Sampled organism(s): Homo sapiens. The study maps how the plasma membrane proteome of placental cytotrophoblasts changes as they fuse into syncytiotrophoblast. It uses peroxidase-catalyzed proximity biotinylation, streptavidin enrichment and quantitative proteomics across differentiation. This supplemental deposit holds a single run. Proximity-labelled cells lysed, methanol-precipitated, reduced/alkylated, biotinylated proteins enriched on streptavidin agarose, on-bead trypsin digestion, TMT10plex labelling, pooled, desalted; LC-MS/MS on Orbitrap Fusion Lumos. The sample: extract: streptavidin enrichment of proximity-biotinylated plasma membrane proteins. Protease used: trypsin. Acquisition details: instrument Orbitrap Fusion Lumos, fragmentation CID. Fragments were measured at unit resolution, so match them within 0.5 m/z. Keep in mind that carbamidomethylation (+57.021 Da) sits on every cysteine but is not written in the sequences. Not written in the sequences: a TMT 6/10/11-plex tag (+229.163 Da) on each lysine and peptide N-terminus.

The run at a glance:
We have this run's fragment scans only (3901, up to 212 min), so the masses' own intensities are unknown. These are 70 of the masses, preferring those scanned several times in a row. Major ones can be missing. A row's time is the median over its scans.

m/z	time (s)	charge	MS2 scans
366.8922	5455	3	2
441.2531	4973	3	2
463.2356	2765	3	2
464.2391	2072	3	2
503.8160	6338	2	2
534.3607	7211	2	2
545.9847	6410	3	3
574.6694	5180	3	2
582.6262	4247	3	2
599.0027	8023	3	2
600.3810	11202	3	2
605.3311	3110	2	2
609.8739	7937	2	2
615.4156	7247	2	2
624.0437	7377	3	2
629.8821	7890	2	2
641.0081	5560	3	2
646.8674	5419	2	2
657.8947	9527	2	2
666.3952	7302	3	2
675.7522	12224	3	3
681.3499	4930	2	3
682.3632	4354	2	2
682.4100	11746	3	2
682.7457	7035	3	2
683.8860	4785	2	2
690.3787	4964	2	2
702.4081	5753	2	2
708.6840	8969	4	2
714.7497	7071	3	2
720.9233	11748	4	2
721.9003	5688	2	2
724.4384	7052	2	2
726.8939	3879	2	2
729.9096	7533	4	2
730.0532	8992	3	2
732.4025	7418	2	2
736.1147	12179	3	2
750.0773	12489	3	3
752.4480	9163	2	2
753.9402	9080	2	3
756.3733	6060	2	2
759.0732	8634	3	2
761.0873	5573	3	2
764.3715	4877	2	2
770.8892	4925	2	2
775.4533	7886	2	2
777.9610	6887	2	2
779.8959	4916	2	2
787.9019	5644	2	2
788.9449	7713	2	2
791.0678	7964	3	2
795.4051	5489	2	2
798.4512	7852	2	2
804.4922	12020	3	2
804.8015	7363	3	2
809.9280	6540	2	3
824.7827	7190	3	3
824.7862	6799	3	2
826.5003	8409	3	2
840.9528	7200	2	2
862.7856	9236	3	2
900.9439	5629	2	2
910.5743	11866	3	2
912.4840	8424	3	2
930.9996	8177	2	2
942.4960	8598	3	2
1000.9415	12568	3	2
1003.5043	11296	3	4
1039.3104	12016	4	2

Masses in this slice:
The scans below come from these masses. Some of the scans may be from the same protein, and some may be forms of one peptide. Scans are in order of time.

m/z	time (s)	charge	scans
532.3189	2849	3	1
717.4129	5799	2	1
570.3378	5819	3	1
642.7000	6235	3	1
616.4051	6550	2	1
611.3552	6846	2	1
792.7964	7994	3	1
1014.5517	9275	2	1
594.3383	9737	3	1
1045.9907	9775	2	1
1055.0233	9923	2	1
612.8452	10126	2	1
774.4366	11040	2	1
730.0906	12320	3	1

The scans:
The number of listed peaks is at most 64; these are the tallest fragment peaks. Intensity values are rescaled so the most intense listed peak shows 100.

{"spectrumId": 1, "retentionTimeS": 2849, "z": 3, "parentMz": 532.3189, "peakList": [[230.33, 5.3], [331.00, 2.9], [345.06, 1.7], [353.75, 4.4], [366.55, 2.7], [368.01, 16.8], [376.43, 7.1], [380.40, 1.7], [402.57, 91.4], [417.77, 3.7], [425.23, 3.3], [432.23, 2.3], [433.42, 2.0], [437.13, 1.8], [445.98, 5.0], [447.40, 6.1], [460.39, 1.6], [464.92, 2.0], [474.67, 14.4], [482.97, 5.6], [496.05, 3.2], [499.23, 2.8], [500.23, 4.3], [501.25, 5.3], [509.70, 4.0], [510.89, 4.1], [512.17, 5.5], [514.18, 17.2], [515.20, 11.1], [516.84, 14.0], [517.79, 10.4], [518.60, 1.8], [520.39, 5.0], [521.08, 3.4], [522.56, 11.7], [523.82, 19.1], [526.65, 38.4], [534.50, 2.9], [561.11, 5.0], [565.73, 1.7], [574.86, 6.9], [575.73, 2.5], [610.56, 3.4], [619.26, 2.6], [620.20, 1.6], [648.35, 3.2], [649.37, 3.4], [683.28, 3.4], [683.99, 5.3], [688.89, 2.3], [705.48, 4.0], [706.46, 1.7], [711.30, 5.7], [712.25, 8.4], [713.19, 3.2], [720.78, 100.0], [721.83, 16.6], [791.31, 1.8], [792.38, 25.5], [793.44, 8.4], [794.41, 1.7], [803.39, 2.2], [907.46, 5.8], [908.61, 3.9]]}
Top candidate: KTDSGNSAK
How sure: 99%
Lower-ranked matches: none
Annotated peaks: y1 +K 376.43, y2 +A 447.40, y3 +S 534.50, y4 +N 648.35, y5 +G 705.48, y6 +S 792.38, y7 +D 907.46, b3 +KTD 803.39, b3++ 402.57, b5++ +SG 474.67, b7++ +NS 574.86, b8++ +A 610.56, b6-H2O++ 522.56, precursor-H2O+++ 526.65, y5 isotope 706.46, y6 isotope 793.44, y7 isotope 908.61

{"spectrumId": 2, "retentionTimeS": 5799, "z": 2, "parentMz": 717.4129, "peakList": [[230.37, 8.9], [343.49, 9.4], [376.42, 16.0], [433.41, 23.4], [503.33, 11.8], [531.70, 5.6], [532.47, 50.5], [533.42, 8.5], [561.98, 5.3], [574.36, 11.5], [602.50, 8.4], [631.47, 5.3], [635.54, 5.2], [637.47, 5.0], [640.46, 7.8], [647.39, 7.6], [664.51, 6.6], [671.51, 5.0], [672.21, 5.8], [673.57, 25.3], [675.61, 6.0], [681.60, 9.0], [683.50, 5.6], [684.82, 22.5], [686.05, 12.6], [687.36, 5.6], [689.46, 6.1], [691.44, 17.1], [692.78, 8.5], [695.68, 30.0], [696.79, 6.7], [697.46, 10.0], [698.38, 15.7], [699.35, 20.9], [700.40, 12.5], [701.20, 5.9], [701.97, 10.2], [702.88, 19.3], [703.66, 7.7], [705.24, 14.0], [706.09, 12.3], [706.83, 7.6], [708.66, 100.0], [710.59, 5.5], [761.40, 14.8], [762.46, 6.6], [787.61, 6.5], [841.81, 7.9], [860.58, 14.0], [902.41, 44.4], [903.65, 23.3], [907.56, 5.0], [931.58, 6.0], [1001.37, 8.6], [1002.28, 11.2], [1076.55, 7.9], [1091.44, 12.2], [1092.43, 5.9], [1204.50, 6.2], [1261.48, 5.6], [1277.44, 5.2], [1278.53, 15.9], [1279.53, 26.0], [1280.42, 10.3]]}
Top candidate: LCAVNDVGK
How sure: 99%
Lower-ranked matches: none
Annotated peaks: y1 +K 376.42, y2 +G 433.41, y3 +V 532.47, y4 +D 647.39, y5 +N 761.40, y6 +V 860.58, y7 +A 931.58, y8 +C 1091.44, b1 +L 343.49, b2 +C 503.33, b3 +A 574.36, b4 +V 673.57, b5 +N 787.61, b6 +D 902.41, b7 +V 1001.37, precursor-H2O++ 708.66, y3 isotope 533.42, y5 isotope 762.46, y8 isotope 1092.43

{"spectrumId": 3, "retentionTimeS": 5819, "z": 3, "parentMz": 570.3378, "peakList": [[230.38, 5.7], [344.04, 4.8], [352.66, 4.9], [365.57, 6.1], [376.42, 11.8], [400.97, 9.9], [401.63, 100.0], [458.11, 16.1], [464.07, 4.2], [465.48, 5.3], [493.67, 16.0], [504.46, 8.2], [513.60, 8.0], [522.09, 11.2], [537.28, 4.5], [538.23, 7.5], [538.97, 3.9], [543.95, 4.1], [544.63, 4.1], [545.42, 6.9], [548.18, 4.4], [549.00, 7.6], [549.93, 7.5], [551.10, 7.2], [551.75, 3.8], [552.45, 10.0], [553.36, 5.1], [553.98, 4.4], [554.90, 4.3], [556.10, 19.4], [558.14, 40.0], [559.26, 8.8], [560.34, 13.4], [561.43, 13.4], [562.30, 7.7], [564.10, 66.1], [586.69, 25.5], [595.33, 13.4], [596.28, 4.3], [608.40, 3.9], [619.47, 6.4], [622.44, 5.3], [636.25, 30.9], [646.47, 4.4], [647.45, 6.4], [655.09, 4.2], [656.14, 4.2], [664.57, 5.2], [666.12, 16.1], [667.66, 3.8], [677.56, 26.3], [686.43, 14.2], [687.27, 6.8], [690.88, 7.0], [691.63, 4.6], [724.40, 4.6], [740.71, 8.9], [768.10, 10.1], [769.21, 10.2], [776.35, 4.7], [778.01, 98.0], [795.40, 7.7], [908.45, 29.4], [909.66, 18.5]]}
Top candidate: VKDLAEGVTYR
How sure: 99%
Lower-ranked matches: none
Annotated peaks: y4 538.23, y5 +G 595.33, y6 +E 724.40, y7 +A 795.40, y8 +L 908.45, y10++ +KD 690.88, b3++ +VKD 401.63, b4++ +L 458.11, b5++ +A 493.67, b6++ +E 558.14, b7++ +G 586.69, b8++ +V 636.25, b10++ +TY 768.10, b9-H2O++ 677.56, b2 or b9++ 686.43, y5 isotope 596.28

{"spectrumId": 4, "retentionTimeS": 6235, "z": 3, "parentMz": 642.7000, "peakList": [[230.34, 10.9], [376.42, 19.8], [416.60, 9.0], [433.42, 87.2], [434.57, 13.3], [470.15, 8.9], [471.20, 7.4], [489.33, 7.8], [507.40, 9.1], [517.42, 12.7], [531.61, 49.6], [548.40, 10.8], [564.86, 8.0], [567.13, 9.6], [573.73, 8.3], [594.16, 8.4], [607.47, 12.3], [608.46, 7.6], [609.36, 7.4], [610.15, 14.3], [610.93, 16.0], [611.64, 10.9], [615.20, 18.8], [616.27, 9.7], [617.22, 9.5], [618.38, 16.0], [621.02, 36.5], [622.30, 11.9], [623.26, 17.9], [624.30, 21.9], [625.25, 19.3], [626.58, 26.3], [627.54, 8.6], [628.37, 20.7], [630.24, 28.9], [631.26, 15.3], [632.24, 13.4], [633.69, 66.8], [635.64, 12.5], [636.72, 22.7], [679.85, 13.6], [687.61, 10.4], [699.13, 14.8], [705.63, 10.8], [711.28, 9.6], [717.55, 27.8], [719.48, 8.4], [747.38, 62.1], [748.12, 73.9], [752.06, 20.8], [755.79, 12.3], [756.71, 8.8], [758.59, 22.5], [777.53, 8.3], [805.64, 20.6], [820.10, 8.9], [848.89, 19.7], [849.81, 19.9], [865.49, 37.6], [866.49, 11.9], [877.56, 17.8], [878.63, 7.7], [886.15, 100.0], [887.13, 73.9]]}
Top candidate: SVTLQFRPGYDGK
How sure: 99%
Lower-ranked matches: none
Annotated peaks: y1 +K 376.42, y2 +G 433.42, y3 +D 548.40, y6 +PGY 865.49, y10++ 705.63, y12++ +VT 805.64, b3 +SVT 517.42, b5 +LQ 758.59, b7++ +FR 531.61, b11++ 747.38, a3 489.33, y2 isotope 434.57, y6 isotope 866.49

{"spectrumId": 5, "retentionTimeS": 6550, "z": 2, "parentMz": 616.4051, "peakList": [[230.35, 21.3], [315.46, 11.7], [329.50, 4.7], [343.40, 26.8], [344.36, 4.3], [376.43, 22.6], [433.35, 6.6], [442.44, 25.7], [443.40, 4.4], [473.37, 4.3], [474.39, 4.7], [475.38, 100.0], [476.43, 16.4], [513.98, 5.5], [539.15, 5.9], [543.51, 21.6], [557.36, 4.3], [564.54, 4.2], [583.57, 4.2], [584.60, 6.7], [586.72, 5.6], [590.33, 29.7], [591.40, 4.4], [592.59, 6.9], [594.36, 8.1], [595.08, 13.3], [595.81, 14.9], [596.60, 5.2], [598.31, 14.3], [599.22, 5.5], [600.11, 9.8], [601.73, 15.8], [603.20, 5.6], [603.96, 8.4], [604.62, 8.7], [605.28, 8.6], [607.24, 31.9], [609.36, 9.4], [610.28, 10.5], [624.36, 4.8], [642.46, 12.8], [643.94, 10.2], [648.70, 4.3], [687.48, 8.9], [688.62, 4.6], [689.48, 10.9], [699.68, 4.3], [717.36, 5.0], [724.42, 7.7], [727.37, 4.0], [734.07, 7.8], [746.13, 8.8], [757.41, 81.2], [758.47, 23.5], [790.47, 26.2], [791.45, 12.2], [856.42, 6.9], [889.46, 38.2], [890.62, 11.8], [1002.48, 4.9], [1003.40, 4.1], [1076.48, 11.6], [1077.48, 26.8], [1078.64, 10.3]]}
Top candidate: IVTVDVK
How sure: 99%
Lower-ranked matches: none
Annotated peaks: y1 +K 376.43, y2 +V 475.38, y3 +D 590.33, y4 +V 689.48, y5 +T 790.47, y6 +V 889.46, b1 +I 343.40, b2 +V 442.44, b3 +T 543.51, b4 +V 642.46, b5 +D 757.41, b6 +V 856.42, b4-H2O 624.36, a1 315.46, precursor-H2O++ 607.24, b2 isotope 443.40, y2 isotope 476.43, y3 isotope 591.40, b5 isotope 758.47, y5 isotope 791.45, y6 isotope 890.62

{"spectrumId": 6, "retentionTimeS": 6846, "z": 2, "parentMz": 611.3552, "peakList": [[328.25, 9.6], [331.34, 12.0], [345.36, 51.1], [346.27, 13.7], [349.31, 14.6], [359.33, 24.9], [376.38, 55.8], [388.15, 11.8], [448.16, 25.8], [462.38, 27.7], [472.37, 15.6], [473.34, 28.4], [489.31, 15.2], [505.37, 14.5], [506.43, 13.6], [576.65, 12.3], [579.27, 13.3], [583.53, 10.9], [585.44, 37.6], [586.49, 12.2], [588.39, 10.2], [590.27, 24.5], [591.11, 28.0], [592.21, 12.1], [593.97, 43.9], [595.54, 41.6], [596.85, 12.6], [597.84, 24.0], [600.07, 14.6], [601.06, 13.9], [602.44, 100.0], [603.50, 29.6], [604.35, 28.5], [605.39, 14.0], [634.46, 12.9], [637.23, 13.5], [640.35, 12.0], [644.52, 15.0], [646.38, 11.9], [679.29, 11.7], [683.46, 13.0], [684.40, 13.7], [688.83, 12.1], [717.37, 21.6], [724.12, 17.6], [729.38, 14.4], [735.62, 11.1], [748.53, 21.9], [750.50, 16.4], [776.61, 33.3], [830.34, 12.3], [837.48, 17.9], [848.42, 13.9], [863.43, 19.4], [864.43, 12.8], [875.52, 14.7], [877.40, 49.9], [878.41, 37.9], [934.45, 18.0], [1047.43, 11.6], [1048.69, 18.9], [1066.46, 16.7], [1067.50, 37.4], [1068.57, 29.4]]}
Top candidate: ELLYEGLR
How sure: 99%
Lower-ranked matches: none
Annotated peaks: y3 +GLR 345.36, y5 +YE 637.23, y6 +L 750.50, y7 +L 863.43, b1 +E 359.33, b2 +L 472.37, b3 +L 585.44, b4 +Y 748.53, b5 +E 877.40, b6 +G 934.45, y3-NH3 328.25, a1 331.34, precursor-H2O++ 602.44, b3 isotope 586.49, y7 isotope 864.43

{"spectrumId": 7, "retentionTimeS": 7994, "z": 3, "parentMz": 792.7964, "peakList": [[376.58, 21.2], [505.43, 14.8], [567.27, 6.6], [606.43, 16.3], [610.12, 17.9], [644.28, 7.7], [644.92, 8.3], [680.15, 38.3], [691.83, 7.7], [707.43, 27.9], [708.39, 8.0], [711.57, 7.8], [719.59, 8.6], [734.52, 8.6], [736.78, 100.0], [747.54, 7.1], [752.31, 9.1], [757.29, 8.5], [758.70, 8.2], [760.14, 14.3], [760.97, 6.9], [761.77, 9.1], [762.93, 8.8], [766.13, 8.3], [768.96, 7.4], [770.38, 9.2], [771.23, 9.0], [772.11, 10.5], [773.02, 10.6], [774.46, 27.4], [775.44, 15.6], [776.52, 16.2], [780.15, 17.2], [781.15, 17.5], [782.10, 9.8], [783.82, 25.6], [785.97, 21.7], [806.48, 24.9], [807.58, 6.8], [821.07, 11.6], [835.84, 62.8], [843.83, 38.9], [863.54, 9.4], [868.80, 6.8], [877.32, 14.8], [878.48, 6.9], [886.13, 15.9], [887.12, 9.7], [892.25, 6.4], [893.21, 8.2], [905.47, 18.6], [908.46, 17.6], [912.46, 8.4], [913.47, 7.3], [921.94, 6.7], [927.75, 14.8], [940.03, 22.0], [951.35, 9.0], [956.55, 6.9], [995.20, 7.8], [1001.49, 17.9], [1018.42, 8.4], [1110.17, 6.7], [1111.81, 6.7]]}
Top candidate: KGWGEAAEALVVTTEK
How sure: 99%
Lower-ranked matches: none
Annotated peaks: y2 +EK 505.43, y3 +T 606.43, y4 +T 707.43, y5 +V 806.48, y6 +V 905.47, y9++ +EAL 610.12, b9++ 680.15, b10++ +L 736.78, b11++ +V 785.97, b12++ +V 835.84, b13++ +T 886.13, b14-H2O++ 927.75, b15++ or y7-NH3 1001.49, y4 isotope 708.39, y5 isotope 807.58

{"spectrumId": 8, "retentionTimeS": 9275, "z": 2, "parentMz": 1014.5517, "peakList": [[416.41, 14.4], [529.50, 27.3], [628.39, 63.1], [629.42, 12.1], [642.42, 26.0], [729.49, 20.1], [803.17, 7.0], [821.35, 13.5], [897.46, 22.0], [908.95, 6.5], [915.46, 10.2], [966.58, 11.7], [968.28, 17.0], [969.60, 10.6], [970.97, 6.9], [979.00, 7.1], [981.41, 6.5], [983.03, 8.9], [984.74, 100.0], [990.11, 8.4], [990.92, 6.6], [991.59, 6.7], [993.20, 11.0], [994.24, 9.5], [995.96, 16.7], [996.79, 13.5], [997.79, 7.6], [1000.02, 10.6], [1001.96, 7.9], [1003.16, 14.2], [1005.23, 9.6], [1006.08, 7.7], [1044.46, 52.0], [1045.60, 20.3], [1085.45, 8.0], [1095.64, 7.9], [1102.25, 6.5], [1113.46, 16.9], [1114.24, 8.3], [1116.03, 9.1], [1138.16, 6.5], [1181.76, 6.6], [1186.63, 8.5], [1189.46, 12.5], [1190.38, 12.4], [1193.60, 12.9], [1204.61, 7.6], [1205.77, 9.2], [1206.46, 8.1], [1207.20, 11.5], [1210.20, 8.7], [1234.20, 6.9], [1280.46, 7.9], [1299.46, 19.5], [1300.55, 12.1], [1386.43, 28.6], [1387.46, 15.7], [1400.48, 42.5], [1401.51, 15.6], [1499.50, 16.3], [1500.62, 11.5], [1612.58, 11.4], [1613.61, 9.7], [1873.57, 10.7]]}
Top candidate: SVLLSWEPGSDGLSPVR
How sure: 90%
Lower-ranked matches: none
Annotated peaks: y6 628.39, y10 984.74, y11 +E 1113.46, y12 +W 1299.46, y13 +S 1386.43, y14 +L 1499.50, y15 +L 1612.58, b2 +SV 416.41, b3 +L 529.50, b4 +L 642.42, b5 +S 729.49, b6 +W 915.46, b7 +E 1044.46, b11 1400.48, y11-H2O 1095.64, b6-H2O 897.46, y6 isotope 629.42, b7 isotope 1045.60, y12 isotope 1300.55, y13 isotope 1387.46, b11 isotope 1401.51, y14 isotope 1500.62, y15 isotope 1613.61

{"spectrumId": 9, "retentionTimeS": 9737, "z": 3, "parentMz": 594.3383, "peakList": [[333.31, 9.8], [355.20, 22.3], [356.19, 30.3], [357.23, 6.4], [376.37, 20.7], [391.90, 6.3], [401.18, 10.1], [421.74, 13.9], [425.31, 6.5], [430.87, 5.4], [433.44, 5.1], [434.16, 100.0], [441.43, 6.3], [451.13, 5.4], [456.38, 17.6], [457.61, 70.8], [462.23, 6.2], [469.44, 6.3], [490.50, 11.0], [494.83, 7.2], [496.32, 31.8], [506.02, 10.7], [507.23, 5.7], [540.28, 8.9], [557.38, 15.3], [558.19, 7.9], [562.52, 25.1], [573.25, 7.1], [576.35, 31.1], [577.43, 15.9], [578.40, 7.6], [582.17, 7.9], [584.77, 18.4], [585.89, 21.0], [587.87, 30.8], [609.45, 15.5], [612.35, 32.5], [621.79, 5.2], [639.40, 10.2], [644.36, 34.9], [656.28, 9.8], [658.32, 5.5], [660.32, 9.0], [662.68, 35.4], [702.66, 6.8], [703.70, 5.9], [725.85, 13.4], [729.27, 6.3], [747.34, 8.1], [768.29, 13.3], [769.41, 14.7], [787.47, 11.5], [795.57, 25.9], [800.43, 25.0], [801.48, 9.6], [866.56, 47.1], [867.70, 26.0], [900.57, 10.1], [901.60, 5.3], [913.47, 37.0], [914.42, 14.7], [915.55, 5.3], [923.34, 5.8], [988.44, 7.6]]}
Top candidate: SLLDELLEVDHIR
How sure: 90%
Lower-ranked matches: none
Annotated peaks: y3 +HIR 425.31, y4 +D 540.28, y5 +V 639.40, y6 +E 768.29, y7++ +L 441.43, y9++ +EL 562.52, b4 658.32, b5 +E 787.47, b6 +L 900.57, b11++ 747.34, b5-H2O 769.41, b9-H2O++ 612.35, b6 isotope 901.60

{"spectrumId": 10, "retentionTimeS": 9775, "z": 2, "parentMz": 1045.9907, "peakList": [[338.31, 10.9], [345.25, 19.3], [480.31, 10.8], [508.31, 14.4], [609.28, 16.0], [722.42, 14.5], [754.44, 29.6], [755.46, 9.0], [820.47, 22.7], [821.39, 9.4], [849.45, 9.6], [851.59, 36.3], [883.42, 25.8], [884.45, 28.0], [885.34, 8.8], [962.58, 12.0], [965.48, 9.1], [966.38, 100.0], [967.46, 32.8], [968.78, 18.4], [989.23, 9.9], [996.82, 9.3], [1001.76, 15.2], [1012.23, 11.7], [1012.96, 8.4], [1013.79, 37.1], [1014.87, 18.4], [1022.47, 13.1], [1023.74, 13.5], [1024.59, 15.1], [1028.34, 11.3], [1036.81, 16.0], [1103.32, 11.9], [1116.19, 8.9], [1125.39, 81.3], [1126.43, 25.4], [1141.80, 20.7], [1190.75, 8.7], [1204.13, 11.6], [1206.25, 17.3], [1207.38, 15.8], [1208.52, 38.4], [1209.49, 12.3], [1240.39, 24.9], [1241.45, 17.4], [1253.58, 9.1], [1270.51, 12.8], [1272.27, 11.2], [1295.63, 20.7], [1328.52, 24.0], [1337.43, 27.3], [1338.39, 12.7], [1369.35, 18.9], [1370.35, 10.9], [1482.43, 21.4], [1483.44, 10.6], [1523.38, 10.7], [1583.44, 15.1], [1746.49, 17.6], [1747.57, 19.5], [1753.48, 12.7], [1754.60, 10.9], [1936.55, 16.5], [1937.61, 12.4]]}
Top candidate: DYTIEDLEEWTEYR
How sure: 99%
Lower-ranked matches: none
Annotated peaks: y2 +YR 338.31, y5 +WTE 754.44, y6 +E 883.42, y7 +E 1012.23, y8 +L 1125.39, y9 +D 1240.39, y10 +E 1369.35, y11 +I 1482.43, y12 +T 1583.44, y13 +Y 1746.49, b1 +D 345.25, b2 +Y 508.31, b3 +T 609.28, b4 +I 722.42, b5 +E 851.59, b6 +D 966.38, b8 +LE 1208.52, b9 +E 1337.43, a2 480.31, precursor-H2O++ 1036.81, y5 isotope 755.46, b6 isotope 967.46, y8 isotope 1126.43, b8 isotope 1209.49, y9 isotope 1241.45, b9 isotope 1338.39, y10 isotope 1370.35, y11 isotope 1483.44, y13 isotope 1747.57

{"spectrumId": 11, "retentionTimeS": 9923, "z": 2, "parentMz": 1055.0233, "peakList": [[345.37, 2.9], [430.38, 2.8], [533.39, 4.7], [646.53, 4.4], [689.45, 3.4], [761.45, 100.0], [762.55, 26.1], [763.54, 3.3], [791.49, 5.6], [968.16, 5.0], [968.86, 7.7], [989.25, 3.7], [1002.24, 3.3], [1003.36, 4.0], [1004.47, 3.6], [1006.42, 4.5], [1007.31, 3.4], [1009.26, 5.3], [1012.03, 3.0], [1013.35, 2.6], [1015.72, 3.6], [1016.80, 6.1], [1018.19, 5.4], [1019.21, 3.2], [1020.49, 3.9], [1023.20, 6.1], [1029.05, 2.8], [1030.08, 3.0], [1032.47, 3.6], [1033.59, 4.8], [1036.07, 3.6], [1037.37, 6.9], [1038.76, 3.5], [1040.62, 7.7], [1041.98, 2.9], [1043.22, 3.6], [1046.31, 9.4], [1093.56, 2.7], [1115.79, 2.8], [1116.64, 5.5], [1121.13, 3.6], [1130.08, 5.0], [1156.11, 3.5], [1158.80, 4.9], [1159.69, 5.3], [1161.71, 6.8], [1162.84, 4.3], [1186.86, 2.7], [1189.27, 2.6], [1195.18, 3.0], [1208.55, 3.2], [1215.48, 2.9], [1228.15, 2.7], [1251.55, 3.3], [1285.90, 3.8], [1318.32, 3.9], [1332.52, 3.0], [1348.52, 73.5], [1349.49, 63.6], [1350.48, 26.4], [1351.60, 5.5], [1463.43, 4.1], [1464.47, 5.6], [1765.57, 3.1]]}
Top candidate: DSTLDPSLMEMTEAALR
How sure: 99%
Lower-ranked matches: none
Annotated peaks: y4 430.38, y7 +MTE 791.49, y11 1251.55, y12 +P 1348.52, b1 +D 345.37, b3 +ST 533.39, b4 +L 646.53, b5 +D 761.45, y9-H2O 1033.59, b8-H2O 1040.62, a9 1161.71, precursor-H2O++ 1046.31, b5 isotope 762.55, y12 isotope 1349.49

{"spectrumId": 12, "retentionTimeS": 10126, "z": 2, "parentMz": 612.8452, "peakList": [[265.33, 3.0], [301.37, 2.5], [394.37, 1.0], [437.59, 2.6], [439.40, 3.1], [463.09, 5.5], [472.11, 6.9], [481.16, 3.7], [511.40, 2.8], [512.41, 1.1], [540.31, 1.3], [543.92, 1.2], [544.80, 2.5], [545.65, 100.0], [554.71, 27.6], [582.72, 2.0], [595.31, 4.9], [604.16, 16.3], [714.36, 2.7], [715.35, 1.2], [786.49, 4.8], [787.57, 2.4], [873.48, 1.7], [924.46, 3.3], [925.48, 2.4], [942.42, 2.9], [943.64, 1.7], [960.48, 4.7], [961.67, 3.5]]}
Top candidate: APIAGFSSFV
How sure: 99%
Lower-ranked matches: none
Annotated peaks: y2 +FV 265.33, y4 +SS 439.40, y7 +AGF 714.36, y9 +PI 924.46, b1 +A 301.37, b3 +PI 511.40, b6 +AGF 786.49, b7 +S 873.48, b8 +S 960.48, b8-H2O 942.42, precursor-H2O++ 604.16, b3 isotope 512.41, y7 isotope 715.35, b6 isotope 787.57, y9 isotope 925.48, b8 isotope 961.67

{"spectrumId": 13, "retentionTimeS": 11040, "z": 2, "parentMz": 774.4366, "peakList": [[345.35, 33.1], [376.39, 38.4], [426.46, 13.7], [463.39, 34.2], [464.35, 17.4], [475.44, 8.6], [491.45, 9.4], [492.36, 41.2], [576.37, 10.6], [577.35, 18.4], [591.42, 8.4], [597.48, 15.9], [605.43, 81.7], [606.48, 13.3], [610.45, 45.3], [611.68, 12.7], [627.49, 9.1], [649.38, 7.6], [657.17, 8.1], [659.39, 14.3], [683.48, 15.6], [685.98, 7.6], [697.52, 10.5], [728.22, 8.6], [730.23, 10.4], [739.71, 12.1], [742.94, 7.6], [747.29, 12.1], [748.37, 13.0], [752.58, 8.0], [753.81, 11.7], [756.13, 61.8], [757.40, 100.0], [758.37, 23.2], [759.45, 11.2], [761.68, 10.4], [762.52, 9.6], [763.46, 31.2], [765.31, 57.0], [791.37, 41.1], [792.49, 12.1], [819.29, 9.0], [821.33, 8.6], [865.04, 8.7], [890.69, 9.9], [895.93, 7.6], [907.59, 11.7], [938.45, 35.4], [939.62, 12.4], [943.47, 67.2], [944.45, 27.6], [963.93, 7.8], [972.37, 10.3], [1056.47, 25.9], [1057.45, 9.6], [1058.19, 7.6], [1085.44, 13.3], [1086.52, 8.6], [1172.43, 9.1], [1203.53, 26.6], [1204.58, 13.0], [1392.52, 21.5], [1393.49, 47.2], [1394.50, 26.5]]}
Top candidate: DFLWFFSK
How sure: 99%
Lower-ranked matches: none
Annotated peaks: y1 +K 376.39, y2 +S 463.39, y3 +F 610.45, y4 +F 757.40, y5 +W 943.47, y6 +L 1056.47, y7 +F 1203.53, b1 +D 345.35, b2 +F 492.36, b3 +L 605.43, b4 +W 791.37, b5 +F 938.45, b6 +F 1085.44, b7 +S 1172.43, a3 577.35, precursor-H2O++ 765.31, b3 isotope 606.48, y4 isotope 758.37, b4 isotope 792.49, b5 isotope 939.62, y5 isotope 944.45, y6 isotope 1057.45, b6 isotope 1086.52, y7 isotope 1204.58

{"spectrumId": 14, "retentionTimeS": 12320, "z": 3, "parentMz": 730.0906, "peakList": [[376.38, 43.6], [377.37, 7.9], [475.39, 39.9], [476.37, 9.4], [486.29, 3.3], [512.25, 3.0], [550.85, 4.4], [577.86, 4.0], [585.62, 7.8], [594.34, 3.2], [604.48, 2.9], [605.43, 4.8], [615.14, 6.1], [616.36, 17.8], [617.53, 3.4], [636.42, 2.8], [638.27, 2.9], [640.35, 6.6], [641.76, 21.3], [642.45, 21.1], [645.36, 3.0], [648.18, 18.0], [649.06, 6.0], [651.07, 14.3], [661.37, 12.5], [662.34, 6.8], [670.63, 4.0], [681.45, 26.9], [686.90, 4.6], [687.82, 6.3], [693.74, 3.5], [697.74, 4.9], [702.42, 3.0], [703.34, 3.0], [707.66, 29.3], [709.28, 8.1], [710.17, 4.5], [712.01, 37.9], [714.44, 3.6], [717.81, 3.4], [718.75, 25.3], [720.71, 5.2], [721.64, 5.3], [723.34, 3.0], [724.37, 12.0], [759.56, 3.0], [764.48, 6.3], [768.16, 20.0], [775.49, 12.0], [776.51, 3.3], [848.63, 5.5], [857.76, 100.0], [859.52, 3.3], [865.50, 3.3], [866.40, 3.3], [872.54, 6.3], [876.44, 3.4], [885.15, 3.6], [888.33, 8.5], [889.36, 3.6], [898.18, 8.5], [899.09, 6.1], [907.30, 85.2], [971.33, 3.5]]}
Top candidate: AAIGCGIVESILNWVK
How sure: 90%
Lower-ranked matches: none
Annotated peaks: y1 +K 376.38, y2 +V 475.39, y3 +W 661.37, y4 +N 775.49, y5 +L 888.33, b5 702.42, b6 +G 759.56, b7 +I 872.54, b11++ 651.07, b12++ +L 707.66, b14++ +NW 857.76, b15++ +V 907.30, b15-H2O++ 898.18, precursor-H2O+++ 724.37, y1 isotope 377.37, y2 isotope 476.37, y3 isotope 662.34, y4 isotope 776.51, y5 isotope 889.36

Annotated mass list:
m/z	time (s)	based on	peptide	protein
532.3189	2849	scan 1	KTDSGNSAK	SDK2
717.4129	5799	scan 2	LCAVNDVGK	SDK2
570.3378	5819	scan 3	VKDLAEGVTYR	SDK2
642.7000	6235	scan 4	SVTLQFRPGYDGK	SDK2
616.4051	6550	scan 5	IVTVDVK	SDK2
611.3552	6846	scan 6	ELLYEGLR	SDK2
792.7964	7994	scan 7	KGWGEAAEALVVTTEK	SDK2
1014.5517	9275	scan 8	SVLLSWEPGSDGLSPVR	SDK2
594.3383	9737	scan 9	SLLDELLEVDHIR	SOAT1
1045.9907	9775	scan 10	DYTIEDLEEWTEYR	SDK2
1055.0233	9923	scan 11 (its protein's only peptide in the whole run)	DSTLDPSLMEMTEAALR	ALPP (rests on one peptide)
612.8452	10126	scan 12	APIAGFSSFV	SDK2
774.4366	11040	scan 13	DFLWFFSK	SOAT1
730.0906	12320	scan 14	AAIGCGIVESILNWVK	TOP2A

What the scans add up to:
- Scans 1, 2, 3, 4, 5, 6, 7, 8, 10 and 12: 10 peptides of Protein sidekick-2 (SDK2, Q58EX2). These scans cover residues 665-673, 1008-1020, 1159-1172, 1381-1396, 1417-1433, 1543-1550, 1773-1779, 1788-1798, 1963-1971 and 2163-2172 of its 2172 residues.
- Scans 9 and 13: 2 peptides of Sterol O-acyltransferase 1 (SOAT1, P35610). These scans cover residues 127-139 and 435-442 of its 550 residues.